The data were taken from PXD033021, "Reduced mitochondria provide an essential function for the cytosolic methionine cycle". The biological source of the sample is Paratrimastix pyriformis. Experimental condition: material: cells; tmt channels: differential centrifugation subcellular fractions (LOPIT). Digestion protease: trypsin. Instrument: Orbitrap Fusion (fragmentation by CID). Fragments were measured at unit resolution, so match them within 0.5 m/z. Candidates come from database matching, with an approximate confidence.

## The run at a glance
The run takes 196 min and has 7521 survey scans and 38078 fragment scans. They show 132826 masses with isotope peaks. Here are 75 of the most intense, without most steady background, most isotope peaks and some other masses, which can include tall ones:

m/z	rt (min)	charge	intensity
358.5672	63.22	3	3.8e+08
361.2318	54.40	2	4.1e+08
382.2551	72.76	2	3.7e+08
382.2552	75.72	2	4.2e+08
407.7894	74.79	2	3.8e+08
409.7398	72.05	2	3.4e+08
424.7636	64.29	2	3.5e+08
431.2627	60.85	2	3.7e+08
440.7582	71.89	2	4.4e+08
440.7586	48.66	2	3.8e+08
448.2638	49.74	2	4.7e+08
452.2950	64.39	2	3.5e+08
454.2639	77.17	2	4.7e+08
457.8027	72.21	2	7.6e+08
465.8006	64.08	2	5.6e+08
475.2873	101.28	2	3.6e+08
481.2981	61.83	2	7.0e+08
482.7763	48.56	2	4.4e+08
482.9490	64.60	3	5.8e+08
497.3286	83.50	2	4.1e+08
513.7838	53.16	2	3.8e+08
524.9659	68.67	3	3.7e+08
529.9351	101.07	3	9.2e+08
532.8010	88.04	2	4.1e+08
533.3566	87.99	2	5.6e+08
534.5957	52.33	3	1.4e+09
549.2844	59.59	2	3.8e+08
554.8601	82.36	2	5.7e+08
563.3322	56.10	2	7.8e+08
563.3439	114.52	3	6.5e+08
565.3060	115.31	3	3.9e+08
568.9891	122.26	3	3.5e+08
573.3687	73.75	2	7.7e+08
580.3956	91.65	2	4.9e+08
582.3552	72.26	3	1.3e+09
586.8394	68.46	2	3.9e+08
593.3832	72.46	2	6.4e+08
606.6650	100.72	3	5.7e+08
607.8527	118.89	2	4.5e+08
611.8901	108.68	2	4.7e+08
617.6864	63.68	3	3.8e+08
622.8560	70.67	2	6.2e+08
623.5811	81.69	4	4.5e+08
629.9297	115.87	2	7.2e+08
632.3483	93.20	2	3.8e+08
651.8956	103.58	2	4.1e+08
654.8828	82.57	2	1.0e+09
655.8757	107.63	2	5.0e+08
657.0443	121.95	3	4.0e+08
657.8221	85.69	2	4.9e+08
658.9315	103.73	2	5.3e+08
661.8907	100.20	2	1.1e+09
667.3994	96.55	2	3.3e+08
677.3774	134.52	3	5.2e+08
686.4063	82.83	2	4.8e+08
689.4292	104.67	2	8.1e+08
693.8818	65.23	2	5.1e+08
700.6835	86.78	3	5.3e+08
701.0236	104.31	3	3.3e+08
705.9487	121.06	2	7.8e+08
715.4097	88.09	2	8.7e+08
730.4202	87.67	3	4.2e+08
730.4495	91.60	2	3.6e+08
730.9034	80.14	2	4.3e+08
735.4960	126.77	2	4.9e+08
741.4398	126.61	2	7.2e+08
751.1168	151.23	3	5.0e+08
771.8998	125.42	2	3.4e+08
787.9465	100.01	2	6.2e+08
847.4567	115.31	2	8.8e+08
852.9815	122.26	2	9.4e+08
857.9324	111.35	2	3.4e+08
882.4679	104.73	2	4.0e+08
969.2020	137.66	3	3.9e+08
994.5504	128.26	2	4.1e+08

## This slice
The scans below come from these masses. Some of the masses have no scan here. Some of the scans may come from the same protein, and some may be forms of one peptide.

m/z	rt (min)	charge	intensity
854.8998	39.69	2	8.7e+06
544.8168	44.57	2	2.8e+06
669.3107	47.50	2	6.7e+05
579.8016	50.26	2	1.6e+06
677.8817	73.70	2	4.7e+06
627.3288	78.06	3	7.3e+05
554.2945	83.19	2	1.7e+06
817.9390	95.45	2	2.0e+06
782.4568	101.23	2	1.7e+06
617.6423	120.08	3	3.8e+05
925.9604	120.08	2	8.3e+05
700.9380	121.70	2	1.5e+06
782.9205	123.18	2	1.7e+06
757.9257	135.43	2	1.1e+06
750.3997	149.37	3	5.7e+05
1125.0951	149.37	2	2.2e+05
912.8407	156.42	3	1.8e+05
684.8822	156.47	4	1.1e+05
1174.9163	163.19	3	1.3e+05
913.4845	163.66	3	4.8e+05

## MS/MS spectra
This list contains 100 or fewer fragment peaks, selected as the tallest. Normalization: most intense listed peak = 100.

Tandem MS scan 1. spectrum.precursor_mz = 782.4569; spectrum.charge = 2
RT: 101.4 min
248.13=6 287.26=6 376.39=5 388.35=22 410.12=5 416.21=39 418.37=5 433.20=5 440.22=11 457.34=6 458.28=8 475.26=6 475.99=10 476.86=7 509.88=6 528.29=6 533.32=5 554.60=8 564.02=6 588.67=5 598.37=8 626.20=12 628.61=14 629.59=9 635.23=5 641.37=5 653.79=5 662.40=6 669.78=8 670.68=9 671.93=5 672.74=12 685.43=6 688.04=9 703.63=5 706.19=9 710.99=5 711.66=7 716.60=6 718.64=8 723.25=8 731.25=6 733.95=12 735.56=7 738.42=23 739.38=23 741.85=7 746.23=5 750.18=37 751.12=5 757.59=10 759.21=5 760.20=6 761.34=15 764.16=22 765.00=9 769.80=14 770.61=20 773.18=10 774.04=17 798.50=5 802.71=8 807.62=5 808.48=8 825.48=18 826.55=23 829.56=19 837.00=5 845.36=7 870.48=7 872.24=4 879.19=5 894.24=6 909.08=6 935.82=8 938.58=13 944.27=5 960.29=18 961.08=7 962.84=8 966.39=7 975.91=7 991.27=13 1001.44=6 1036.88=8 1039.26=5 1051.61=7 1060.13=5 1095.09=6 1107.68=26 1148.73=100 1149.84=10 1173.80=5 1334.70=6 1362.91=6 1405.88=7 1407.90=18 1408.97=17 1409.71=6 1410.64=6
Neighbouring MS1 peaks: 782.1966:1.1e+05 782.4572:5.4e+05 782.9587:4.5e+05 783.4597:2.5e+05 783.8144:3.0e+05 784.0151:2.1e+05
Putative peptide: (tmt)-GEPLLSPLAPNAR (prob. 99%)
From: Cobalamin biosynthesis protein CobT (PAPYR_335, A0ABQ8UVF1)
What each peak is: 287.26 is b1, 388.35 is a2, 416.21 is b2, 440.22 is y4-NH3, 457.34 is y4, 528.29 is y5, 598.37 is a4, 641.37 is y6, 738.42 is y7, 798.50 is a6, 808.48 is b6-H2O or y8-NH3, 825.48 is y8, 826.55 is b6, 938.58 is y9, 1051.61 is y10, 1107.68 is b9, 1148.73 is y11, 1149.84 is y11 13C

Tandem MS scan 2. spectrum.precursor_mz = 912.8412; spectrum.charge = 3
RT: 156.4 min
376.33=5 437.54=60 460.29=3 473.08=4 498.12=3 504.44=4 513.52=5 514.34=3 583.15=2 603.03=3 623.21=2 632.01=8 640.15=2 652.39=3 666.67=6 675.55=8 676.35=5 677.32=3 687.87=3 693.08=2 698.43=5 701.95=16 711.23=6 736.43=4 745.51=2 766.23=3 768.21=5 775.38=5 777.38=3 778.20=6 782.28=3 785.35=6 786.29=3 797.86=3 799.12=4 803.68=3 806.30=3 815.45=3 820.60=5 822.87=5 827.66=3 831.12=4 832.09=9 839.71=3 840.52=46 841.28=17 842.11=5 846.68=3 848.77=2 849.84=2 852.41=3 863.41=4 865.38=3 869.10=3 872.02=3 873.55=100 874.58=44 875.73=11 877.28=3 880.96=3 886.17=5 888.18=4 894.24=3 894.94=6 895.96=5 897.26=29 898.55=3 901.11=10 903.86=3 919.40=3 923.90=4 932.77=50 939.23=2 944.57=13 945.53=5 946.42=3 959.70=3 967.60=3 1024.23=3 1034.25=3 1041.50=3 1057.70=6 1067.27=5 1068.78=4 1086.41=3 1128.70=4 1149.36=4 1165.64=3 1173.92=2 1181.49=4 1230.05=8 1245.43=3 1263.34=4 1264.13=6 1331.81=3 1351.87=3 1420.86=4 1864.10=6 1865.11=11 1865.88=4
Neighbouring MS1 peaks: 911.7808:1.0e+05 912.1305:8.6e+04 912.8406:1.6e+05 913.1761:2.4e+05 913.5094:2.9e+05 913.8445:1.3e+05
Putative peptide: (tmt)-AIVYSGVDDLSAQMLAPPGFVK(tmt) (prob. 99%)
From: Uncharacterized protein (PAPYR_10539, A0ABQ8U5Q3)
What each peak is: 376.33 is y1, 437.54 is y6(2+), 513.52 is b3, 632.01 is b10(2+), 675.55 is b11(2+), 701.95 is b12-H2O(2+), 745.51 is b5-H2O, 820.60 is b6, 840.52 is b14(2+), 873.55 is y6, 874.58 is y6 13C, 897.26 is b15(2+), 932.77 is b16(2+), 944.57 is y7, 945.53 is y7 13C, 1057.70 is y8, 1420.86 is b12, 1864.10 is b16

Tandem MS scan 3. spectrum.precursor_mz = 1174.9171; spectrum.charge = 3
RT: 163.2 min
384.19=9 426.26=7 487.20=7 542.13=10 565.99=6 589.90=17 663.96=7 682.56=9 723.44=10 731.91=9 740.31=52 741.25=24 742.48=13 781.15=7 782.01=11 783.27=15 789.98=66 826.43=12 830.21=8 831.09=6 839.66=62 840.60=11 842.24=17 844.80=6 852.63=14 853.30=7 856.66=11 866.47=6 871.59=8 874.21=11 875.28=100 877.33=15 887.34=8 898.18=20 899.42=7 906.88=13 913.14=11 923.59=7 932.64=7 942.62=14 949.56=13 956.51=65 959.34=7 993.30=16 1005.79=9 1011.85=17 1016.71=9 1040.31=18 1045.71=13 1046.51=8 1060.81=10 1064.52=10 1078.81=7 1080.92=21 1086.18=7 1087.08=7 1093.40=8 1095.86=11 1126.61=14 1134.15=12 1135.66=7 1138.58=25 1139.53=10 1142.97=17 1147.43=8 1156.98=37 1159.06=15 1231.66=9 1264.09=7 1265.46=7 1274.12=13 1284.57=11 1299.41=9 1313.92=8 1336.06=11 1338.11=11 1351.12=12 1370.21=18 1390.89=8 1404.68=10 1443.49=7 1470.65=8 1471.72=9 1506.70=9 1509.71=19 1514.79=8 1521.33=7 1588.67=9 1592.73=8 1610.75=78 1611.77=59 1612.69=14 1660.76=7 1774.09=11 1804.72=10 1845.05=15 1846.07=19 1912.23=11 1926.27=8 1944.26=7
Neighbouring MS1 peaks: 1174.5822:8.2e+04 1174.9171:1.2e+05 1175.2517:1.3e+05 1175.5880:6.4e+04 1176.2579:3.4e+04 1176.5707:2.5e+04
Putative peptide: (tmt)-GLILDEGHNWDVVAYPYSAFFDYDEK(tmt) isolated at M+1 (prob. 99%)
From: 2'-5' RNA ligase (PAPYR_8858, A0ABQ8UF59)
What each peak is: 487.20 is y2-H2O, 589.90 is b9(2+), 723.44 is b5-H2O, 740.31 is b11(2+), 783.27 is y4, 789.98 is b12(2+), 839.66 is b13(2+), 875.28 is b14(2+), 887.34 is y12(2+), 898.18 is y5, 956.51 is b15(2+), 1064.52 is b8, 1156.98 is b19-H2O(2+) or b19-NH3(2+), 1370.21 is b22(2+), 1390.89 is y21(2+), 1592.73 is y11-H2O, 1610.75 is y11, 1611.77 is y11 13C, 1660.76 is b13-NH3

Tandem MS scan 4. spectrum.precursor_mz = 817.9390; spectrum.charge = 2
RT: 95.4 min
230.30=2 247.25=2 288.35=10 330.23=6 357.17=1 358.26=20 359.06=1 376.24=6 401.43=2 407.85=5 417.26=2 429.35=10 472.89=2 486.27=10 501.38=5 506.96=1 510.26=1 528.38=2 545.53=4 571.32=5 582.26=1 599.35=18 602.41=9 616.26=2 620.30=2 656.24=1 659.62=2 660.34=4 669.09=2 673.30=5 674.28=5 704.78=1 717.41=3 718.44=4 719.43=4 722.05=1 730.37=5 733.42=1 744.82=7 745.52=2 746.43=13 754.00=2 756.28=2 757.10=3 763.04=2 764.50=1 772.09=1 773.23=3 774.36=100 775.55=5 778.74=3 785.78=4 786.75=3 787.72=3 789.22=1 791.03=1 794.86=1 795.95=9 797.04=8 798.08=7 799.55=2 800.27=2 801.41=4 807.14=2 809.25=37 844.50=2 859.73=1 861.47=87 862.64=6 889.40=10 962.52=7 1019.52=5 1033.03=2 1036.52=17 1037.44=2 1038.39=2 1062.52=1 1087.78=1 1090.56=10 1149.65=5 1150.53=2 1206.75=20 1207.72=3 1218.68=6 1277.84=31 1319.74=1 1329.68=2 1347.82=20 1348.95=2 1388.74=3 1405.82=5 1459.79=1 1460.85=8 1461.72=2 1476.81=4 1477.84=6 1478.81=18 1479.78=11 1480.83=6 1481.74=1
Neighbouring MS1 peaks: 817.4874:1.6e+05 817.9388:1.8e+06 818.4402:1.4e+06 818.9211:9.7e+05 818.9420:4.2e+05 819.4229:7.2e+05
Putative peptide: (tmt)-QAGLFDTGAQELR (prob. 99%)
From: Uncharacterized protein (PAPYR_10539, A0ABQ8U5Q3)
What each peak is: 288.35 is y2, 330.23 is a1, 358.26 is b1, 359.06 is b1 13C, 401.43 is a2, 417.26 is y3, 429.35 is b2, 486.27 is b3, 528.38 is y4-NH3, 571.32 is a4, 599.35 is b4, 673.30 is y6, 718.44 is a5, 746.43 is b5, 774.36 is y7, 775.55 is y7 13C, 809.25 is precursor-H2O(2+), 861.47 is b6, 862.64 is b6 13C, 889.40 is y8, 962.52 is b7, 1036.52 is y9, 1037.44 is y9 13C, 1090.56 is b9, 1149.65 is y10, 1150.53 is y10 13C, 1206.75 is y11, 1207.72 is y11 13C, 1218.68 is b10, 1277.84 is y12, 1347.82 is b11, 1348.95 is b11 13C, 1460.85 is b12, 1461.72 is b12 13C

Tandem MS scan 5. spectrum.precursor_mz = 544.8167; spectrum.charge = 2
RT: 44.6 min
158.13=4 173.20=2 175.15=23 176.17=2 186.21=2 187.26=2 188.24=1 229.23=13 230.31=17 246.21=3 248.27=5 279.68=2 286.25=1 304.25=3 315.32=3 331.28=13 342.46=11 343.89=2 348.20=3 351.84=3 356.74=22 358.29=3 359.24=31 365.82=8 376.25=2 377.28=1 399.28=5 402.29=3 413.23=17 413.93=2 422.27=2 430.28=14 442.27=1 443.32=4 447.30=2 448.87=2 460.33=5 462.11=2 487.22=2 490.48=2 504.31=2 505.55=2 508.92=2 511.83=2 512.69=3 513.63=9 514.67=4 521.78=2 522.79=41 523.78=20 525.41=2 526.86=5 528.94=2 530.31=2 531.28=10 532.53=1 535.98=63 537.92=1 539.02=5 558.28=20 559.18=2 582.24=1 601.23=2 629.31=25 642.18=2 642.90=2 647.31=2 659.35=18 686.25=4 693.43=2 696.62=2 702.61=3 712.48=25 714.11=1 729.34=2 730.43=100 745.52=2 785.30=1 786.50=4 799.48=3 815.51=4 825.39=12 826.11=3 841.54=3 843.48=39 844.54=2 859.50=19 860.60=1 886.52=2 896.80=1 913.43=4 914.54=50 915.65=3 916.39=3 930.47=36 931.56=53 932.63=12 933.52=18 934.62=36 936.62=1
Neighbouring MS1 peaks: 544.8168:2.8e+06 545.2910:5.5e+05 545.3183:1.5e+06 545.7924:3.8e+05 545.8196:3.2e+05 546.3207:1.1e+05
Putative peptide: (tmt)-EAQATLAR (prob. 99%)
From: CDK5 regulatory subunit-associated protein 3 (PAPYR_170, A0ABQ8UWW2)
What each peak is: 158.13 is y1-NH3, 175.15 is y1, 229.23 is y2-NH3, 246.21 is y2, 331.28 is a1, 356.74 is y7-H2O(2+), 359.24 is y3 or b1, 402.29 is a2, 413.23 is b2-NH3, 430.28 is b2, 443.32 is y4-NH3, 460.33 is y4, 530.31 is a3, 531.28 is y5, 535.98 is precursor-H2O(2+), 558.28 is b3, 559.18 is b3 13C, 629.31 is b4, 659.35 is y6, 712.48 is b5-H2O or y7-H2O, 730.43 is y7, 815.51 is a6, 825.39 is b6-H2O, 843.48 is b6, 844.54 is b6 13C, 914.54 is b7, 915.65 is b7 13C

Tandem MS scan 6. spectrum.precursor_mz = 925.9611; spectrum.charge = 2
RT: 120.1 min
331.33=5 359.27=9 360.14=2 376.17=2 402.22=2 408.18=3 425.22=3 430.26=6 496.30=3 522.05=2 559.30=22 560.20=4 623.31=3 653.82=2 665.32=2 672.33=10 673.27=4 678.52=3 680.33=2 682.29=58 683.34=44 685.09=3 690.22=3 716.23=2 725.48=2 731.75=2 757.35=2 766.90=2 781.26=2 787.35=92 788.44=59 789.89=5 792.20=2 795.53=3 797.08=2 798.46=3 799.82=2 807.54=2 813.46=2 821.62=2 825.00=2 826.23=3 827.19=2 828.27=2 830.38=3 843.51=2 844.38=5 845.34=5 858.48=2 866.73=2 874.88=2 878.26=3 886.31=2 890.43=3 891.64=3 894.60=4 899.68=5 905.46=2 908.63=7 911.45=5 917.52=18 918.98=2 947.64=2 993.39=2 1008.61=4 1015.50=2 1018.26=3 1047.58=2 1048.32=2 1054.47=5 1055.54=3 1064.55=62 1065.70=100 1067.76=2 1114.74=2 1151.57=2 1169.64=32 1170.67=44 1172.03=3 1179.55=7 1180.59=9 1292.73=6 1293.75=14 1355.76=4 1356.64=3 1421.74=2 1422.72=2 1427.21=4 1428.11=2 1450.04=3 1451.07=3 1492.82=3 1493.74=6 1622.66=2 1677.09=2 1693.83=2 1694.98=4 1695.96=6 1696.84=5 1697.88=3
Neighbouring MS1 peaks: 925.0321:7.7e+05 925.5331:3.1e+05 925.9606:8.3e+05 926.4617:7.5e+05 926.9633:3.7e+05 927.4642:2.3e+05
Putative peptide: (tmt)-EAELDGPIDWASYR (prob. 99%)
From: 2'-5' RNA ligase (PAPYR_8858, A0ABQ8UF59)
What each peak is: 331.33 is a1, 359.27 is b1, 360.14 is b1 13C, 402.22 is a2, 408.18 is y3-NH3, 425.22 is y3, 430.26 is b2, 496.30 is y4, 559.30 is b3, 560.20 is b3 13C, 672.33 is b4, 673.27 is b4 13C, 682.29 is y5, 787.35 is b5, 788.44 is b5 13C, 844.38 is b6, 1047.58 is y9-NH3, 1054.47 is b8, 1055.54 is b8 13C, 1064.55 is y9, 1151.57 is b9-H2O, 1169.64 is b9, 1179.55 is y10, 1292.73 is y11, 1355.76 is b10, 1356.64 is b10 13C, 1492.82 is y13

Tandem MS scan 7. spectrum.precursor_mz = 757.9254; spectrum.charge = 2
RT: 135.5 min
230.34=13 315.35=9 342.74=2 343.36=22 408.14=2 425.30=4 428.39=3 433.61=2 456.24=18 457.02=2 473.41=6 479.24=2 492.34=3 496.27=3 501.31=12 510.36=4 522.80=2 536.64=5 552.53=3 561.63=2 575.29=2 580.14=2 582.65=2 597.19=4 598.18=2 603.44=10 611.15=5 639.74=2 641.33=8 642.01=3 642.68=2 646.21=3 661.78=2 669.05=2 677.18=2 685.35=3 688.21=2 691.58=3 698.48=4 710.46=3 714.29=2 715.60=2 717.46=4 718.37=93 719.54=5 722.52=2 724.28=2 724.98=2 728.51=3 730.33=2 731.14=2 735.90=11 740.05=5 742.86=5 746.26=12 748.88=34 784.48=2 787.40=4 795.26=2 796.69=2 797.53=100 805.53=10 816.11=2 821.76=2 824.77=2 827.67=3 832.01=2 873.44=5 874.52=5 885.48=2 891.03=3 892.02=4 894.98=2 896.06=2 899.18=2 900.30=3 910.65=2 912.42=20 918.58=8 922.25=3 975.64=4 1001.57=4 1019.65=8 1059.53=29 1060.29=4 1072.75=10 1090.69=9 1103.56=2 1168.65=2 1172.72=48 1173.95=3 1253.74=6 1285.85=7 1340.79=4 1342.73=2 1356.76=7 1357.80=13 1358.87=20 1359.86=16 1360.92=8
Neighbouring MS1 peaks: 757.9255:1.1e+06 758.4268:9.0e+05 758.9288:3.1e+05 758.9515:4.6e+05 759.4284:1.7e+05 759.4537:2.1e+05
Putative peptide: (tmt)-LLFDSLTAYSR (prob. 99%)
From: Uncharacterized protein (PAPYR_10539, A0ABQ8U5Q3)
What each peak is: 315.35 is a1, 343.36 is b1, 408.14 is y3-NH3, 425.30 is y3, 428.39 is a2, 456.24 is b2, 479.24 is y4-NH3, 496.27 is y4, 603.44 is b3, 710.46 is y6, 718.37 is b4, 719.54 is b4 13C, 748.88 is precursor-H2O(2+), 787.40 is b5-H2O, 797.53 is y7, 805.53 is b5, 912.42 is y8, 918.58 is b6, 1001.57 is b7-H2O, 1019.65 is b7, 1059.53 is y9, 1072.75 is b8-H2O, 1090.69 is b8, 1172.72 is y10, 1253.74 is b9, 1340.79 is b10

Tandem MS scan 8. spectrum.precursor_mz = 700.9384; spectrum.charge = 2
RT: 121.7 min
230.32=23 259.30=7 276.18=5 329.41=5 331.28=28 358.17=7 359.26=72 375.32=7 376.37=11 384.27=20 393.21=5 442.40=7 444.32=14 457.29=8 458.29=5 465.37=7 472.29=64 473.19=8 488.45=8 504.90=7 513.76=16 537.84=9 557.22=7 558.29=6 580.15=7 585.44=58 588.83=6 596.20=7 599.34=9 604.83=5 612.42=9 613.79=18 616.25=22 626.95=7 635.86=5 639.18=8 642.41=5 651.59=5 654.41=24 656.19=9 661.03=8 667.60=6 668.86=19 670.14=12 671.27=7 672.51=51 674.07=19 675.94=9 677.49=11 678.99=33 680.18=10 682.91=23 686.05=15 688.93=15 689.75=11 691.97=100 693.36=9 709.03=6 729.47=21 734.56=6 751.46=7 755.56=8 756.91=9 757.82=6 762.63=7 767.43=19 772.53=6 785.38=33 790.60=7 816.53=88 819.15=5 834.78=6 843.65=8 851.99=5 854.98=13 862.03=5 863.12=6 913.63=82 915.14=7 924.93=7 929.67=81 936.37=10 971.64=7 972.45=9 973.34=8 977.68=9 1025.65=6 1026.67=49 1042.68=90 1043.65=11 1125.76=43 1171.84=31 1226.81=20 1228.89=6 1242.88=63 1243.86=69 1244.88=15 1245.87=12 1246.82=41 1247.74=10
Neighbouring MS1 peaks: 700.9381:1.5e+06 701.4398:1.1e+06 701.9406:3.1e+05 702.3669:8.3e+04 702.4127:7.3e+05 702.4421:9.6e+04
Putative peptide: (tmt)-ELLSIQLVTR (prob. 99%)
From: Acid phosphatase (PAPYR_5979, A0ABQ8UIP0)
What each peak is: 276.18 is y2, 331.28 is a1, 358.17 is y3-NH3, 359.26 is b1, 375.32 is y3, 444.32 is a2, 465.37 is y8(2+), 472.29 is b2, 473.19 is b2 13C, 488.45 is y4, 585.44 is b3, 599.34 is y5-NH3, 654.41 is b4-H2O, 672.51 is b4, 691.97 is precursor-H2O(2+), 729.47 is y6, 767.43 is b5-H2O, 816.53 is y7, 913.63 is b6, 929.67 is y8, 1025.65 is y9-NH3, 1026.67 is b7, 1042.68 is y9, 1043.65 is y9 13C, 1125.76 is b8, 1226.81 is b9

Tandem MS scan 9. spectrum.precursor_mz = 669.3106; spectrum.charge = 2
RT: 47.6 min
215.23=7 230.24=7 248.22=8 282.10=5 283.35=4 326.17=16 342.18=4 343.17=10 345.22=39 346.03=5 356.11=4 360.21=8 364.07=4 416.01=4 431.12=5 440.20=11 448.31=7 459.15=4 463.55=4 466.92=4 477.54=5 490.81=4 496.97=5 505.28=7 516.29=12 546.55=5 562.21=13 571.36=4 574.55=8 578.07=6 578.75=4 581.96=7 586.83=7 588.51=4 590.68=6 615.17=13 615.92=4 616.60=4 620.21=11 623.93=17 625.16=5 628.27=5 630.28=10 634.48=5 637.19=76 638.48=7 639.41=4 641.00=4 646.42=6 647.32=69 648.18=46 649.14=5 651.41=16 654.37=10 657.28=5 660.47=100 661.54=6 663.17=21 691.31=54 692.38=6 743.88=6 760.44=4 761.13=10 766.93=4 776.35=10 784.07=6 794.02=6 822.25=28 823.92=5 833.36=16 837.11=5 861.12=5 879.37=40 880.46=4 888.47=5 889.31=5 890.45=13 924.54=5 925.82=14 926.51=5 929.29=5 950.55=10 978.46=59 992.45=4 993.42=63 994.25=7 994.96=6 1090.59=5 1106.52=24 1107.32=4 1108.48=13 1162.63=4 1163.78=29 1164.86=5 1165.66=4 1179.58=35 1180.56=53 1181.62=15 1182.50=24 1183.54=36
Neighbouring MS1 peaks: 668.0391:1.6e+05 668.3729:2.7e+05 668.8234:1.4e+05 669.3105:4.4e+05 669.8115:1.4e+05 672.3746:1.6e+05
Putative peptide: (tmt)-DC(cam)GEMGVQGR (prob. 99%)
From: CDK5 regulatory subunit-associated protein 3 (PAPYR_170, A0ABQ8UWW2)
What each peak is: 342.18 is y3-H2O, 343.17 is y3-NH3, 345.22 is b1, 360.21 is y3, 505.28 is b2, 516.29 is y5, 562.21 is b3, 630.28 is y6-NH3, 647.32 is y6, 660.47 is precursor-H2O(2+), 691.31 is b4, 692.38 is b4 13C, 776.35 is y7, 822.25 is b5, 833.36 is y8, 879.37 is b6, 880.46 is b6 13C, 978.46 is b7, 993.42 is y9, 994.25 is y9 13C, 1106.52 is b8

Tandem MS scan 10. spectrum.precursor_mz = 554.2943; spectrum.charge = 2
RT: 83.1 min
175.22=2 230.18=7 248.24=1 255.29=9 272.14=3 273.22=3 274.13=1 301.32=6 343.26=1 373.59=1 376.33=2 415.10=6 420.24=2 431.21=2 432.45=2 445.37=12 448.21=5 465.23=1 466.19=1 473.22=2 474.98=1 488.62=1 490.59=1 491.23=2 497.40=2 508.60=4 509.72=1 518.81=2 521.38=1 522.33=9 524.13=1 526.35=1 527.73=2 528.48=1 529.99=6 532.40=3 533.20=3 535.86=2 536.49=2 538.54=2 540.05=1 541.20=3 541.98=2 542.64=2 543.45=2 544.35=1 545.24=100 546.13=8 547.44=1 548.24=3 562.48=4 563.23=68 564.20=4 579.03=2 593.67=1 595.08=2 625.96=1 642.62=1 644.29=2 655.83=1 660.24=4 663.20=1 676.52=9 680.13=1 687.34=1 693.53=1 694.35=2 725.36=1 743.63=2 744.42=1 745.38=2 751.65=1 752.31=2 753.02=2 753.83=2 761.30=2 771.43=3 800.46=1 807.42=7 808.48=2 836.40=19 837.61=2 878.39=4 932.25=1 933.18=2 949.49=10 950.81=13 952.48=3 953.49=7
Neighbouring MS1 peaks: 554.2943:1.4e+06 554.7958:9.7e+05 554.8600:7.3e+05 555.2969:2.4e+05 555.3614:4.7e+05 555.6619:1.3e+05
Putative peptide: (tmt)-AFDLC(cam)PR (prob. 99%)
From: Acid phosphatase (PAPYR_5979, A0ABQ8UIP0)
What each peak is: 272.14 is y2, 301.32 is b1, 415.10 is y3-NH3, 448.21 is b2, 563.23 is b3, 564.20 is b3 13C, 660.24 is y5, 676.52 is b4, 807.42 is y6, 836.40 is b5

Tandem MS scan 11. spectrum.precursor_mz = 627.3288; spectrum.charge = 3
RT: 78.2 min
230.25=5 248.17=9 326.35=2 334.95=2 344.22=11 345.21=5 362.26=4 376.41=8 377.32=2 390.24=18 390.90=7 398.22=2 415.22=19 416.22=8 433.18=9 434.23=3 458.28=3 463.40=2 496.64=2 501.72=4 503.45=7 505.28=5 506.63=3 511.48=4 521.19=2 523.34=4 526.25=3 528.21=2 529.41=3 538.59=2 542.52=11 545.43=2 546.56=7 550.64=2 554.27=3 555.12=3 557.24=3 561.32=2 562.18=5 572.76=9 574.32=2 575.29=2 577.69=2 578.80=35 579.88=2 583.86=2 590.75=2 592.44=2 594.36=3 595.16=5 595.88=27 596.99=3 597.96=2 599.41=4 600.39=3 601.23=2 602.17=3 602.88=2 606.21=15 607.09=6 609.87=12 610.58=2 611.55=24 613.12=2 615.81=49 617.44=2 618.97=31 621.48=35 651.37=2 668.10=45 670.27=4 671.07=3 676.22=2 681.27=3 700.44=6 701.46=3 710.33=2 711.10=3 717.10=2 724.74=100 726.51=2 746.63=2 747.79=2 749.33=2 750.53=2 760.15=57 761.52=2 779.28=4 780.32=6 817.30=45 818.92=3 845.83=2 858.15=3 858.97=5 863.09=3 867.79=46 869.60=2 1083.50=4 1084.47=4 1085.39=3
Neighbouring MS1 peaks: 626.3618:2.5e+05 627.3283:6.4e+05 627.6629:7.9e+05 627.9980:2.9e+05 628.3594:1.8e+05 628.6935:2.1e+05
Putative peptide: no reliable match

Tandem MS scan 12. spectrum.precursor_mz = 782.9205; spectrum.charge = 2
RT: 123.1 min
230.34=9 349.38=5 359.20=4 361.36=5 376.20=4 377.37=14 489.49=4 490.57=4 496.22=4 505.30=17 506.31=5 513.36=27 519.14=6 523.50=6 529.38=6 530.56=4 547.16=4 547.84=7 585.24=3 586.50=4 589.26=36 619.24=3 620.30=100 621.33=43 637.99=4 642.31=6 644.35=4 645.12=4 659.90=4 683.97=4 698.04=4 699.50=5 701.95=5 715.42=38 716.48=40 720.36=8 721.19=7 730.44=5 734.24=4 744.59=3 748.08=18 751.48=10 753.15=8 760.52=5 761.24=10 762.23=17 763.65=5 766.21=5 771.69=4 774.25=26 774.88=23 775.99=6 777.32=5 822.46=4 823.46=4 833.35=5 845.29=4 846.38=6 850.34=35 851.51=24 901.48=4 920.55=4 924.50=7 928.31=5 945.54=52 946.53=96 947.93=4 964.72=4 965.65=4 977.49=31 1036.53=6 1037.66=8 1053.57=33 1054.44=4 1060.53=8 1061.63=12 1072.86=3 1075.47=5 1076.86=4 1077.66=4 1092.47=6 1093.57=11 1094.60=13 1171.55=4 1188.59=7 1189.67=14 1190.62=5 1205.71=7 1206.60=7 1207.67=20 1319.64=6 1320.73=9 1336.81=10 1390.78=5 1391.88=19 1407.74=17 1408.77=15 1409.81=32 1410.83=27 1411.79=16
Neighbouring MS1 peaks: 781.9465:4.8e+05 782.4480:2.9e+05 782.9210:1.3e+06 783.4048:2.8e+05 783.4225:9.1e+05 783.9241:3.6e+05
Putative peptide: (tmt)-FQDTEWGLLAR (prob. 99%)
From: Cobalamin biosynthesis protein CobT (PAPYR_335, A0ABQ8UVF1)
What each peak is: 359.20 is y3, 377.37 is b1, 505.30 is b2, 506.31 is b2 13C, 529.38 is y5, 620.30 is b3, 621.33 is b3 13C, 715.42 is y6, 774.25 is precursor-H2O(2+), 774.88 is precursor-NH3(2+), 822.46 is a5, 833.35 is b5-NH3, 850.34 is b5, 851.51 is b5 13C, 945.54 is y8, 1036.53 is b6, 1060.53 is y9, 1075.47 is b7-H2O, 1093.57 is b7, 1171.55 is y10-NH3, 1189.67 is b8-NH3, 1190.62 is b8-NH3 13C, 1206.60 is b8, 1319.64 is b9, 1390.78 is b10

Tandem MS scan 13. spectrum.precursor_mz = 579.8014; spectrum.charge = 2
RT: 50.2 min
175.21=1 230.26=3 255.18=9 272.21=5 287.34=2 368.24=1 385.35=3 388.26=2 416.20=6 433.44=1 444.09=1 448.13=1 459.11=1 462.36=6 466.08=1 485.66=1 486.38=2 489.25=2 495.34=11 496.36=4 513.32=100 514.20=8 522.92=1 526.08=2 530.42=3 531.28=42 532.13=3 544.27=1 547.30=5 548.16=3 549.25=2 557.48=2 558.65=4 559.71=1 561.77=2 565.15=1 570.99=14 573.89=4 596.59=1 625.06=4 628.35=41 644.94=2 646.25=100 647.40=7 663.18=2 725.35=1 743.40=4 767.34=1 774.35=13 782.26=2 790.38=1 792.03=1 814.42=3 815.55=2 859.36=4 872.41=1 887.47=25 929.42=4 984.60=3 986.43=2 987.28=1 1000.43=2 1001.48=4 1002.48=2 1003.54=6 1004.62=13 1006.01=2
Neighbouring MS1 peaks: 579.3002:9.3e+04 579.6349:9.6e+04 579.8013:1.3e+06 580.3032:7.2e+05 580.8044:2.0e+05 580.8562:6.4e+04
Putative peptide: (tmt)-GEDDQLPR (prob. 99%)
From: Uncharacterized protein (PAPYR_7800, A0ABQ8UHS6)
What each peak is: 255.18 is y2-NH3, 272.21 is y2, 385.35 is y3, 416.20 is b2, 495.34 is y4-H2O, 513.32 is y4, 514.20 is y4 13C, 531.28 is b3, 532.13 is b3 13C, 570.99 is precursor-H2O(2+), 628.35 is y5, 646.25 is b4, 647.40 is b4 13C, 743.40 is y6, 774.35 is b5, 859.36 is a6, 887.47 is b6, 984.60 is b7

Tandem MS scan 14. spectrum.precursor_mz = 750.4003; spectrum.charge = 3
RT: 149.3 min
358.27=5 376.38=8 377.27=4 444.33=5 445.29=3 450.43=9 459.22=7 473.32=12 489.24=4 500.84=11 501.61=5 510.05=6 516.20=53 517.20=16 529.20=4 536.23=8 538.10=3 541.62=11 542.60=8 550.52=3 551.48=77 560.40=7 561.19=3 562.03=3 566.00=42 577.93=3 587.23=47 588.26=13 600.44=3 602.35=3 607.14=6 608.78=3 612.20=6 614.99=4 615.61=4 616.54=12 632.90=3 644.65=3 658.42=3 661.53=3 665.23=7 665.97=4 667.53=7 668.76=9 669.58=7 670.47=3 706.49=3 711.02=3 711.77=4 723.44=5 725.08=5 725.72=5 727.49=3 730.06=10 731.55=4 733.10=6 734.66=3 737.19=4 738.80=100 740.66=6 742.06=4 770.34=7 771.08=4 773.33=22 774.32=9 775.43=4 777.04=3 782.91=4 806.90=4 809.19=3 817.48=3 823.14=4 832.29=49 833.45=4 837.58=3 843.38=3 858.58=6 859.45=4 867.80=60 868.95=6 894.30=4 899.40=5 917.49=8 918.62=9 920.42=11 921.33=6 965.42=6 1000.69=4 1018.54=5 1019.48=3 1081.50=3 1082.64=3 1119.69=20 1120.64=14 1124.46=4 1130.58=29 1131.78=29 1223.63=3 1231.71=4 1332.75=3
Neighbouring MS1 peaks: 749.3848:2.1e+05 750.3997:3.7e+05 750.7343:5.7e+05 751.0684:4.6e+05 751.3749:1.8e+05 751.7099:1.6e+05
Putative peptide: (tmt)-TLPQTFTTPIFWAPEDR (prob. 99%)
From: Cobalamin biosynthesis protein CobT (PAPYR_335, A0ABQ8UVF1)
What each peak is: 444.33 is b2, 516.20 is y4, 551.48 is b8-H2O(2+), 566.00 is y9(2+), 587.23 is y5, 588.26 is y5 13C, 616.54 is y10(2+), 730.06 is b11-H2O(2+), 738.80 is b11(2+), 773.33 is y6, 774.32 is y6 13C, 832.29 is b12(2+), 867.80 is b13(2+), 917.49 is b6, 920.42 is y7, 921.33 is y7 13C, 1018.54 is b7, 1019.48 is b7 13C, 1119.69 is b8, 1120.64 is b8 13C, 1130.58 is y9, 1332.75 is y11

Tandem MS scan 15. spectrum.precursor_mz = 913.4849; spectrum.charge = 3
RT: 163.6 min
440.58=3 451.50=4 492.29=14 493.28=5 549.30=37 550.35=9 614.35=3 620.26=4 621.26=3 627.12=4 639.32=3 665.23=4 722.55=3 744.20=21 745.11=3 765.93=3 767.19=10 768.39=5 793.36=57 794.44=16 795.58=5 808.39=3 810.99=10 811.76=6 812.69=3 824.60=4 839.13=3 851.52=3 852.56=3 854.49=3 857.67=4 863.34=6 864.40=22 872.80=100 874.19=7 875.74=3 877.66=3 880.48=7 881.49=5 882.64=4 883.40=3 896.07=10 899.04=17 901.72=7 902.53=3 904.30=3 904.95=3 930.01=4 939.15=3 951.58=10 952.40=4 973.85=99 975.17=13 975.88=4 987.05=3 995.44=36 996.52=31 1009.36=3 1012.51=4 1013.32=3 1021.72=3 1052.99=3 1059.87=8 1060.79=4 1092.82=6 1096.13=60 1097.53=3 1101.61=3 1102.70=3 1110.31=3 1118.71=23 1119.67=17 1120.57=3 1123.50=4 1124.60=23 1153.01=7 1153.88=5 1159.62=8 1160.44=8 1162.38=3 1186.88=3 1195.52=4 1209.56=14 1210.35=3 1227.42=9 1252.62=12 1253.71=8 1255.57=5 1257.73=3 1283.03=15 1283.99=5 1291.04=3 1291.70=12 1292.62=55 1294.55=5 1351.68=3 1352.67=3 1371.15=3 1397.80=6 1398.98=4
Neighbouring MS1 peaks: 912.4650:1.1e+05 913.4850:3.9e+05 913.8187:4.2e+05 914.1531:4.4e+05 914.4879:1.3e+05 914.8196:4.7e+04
Putative peptide: (tmt)-GFDAFLDQEVLRPLDATEAVFR (prob. 99%)
From: Condensation domain-containing protein (PAPYR_10476, A0ABQ8U7P5)
What each peak is: 492.29 is y4, 493.28 is y4 13C, 549.30 is b3, 550.35 is b3 13C, 620.26 is b4, 744.20 is y13(2+), 767.19 is b5, 768.39 is b5 13C, 793.36 is y7, 794.44 is y7 13C, 810.99 is b12(2+), 872.80 is y15(2+), 880.48 is b6, 881.49 is b6 13C, 930.01 is y16(2+), 973.85 is b15(2+), 995.44 is b7, 1059.87 is b17(2+) or y18(2+), 1118.71 is y10, 1119.67 is y10 13C, 1123.50 is b8, 1159.62 is b19(2+), 1209.56 is b20(2+), 1252.62 is b9, 1253.71 is b9 13C, 1283.03 is b21(2+), 1351.68 is b10

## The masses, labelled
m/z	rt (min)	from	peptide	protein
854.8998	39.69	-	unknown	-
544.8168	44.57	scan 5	(tmt)-EAQATLAR	CDK5 regulatory subunit-associated protein 3 (A0ABQ8UWW2)
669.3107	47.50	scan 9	(tmt)-DC(cam)GEMGVQGR	CDK5 regulatory subunit-associated protein 3 (A0ABQ8UWW2)
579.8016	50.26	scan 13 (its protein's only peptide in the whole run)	(tmt)-GEDDQLPR	Uncharacterized protein (A0ABQ8UHS6) (rests on one peptide)
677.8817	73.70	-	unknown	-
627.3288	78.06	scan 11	unknown	-
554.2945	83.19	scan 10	(tmt)-AFDLC(cam)PR	Acid phosphatase (A0ABQ8UIP0)
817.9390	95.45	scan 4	(tmt)-QAGLFDTGAQELR	Uncharacterized protein (A0ABQ8U5Q3)
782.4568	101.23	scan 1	(tmt)-GEPLLSPLAPNAR	Cobalamin biosynthesis protein CobT (A0ABQ8UVF1)
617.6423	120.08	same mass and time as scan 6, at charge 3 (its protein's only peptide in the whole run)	(tmt)-EAELDGPIDWASYR	2'-5' RNA ligase (A0ABQ8UF59) (rests on one peptide)
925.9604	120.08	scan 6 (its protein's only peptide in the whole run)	(tmt)-EAELDGPIDWASYR	2'-5' RNA ligase (A0ABQ8UF59) (rests on one peptide)
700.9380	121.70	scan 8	(tmt)-ELLSIQLVTR	Acid phosphatase (A0ABQ8UIP0)
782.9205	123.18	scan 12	(tmt)-FQDTEWGLLAR	Cobalamin biosynthesis protein CobT (A0ABQ8UVF1)
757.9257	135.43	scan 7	(tmt)-LLFDSLTAYSR	Uncharacterized protein (A0ABQ8U5Q3)
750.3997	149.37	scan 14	(tmt)-TLPQTFTTPIFWAPEDR	Cobalamin biosynthesis protein CobT (A0ABQ8UVF1)
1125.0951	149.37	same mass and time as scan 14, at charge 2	(tmt)-TLPQTFTTPIFWAPEDR	Cobalamin biosynthesis protein CobT (A0ABQ8UVF1)
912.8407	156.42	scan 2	(tmt)-AIVYSGVDDLSAQMLAPPGFVK(tmt)	Uncharacterized protein (A0ABQ8U5Q3)
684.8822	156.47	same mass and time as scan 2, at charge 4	(tmt)-AIVYSGVDDLSAQMLAPPGFVK(tmt)	Uncharacterized protein (A0ABQ8U5Q3)
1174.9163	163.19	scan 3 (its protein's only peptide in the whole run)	(tmt)-GLILDEGHNWDVVAYPYSAFFDYDEK(tmt) isolated at M+1	2'-5' RNA ligase (A0ABQ8UF59) (rests on one peptide)
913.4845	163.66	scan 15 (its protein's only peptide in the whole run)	(tmt)-GFDAFLDQEVLRPLDATEAVFR	Condensation domain-containing protein (A0ABQ8U7P5) (rests on one peptide)

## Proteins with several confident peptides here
- Scans 1, 12 and 14: 3 peptides of Cobalamin biosynthesis protein CobT (PAPYR_335, A0ABQ8UVF1). These scans cover residues 811-821, 884-900 and 1311-1323 of its 1450 residues.
- Scans 2, 4 and 7: 3 peptides of Uncharacterized protein (PAPYR_10539, A0ABQ8U5Q3). These scans cover residues 48-60, 189-199 and 276-297 of its 394 residues.
- Scans 3 and 6: 2 peptides of 2'-5' RNA ligase (PAPYR_8858, A0ABQ8UF59). These scans cover residues 58-97 of its 570 residues.
- Scans 5 and 9: 2 peptides of CDK5 regulatory subunit-associated protein 3 (PAPYR_170, A0ABQ8UWW2). These scans cover residues 181-190 and 520-527 of its 568 residues.
- Scans 8 and 10: 2 peptides of Acid phosphatase (PAPYR_5979, A0ABQ8UIP0). These scans cover residues 16-25 and 140-146 of its 428 residues.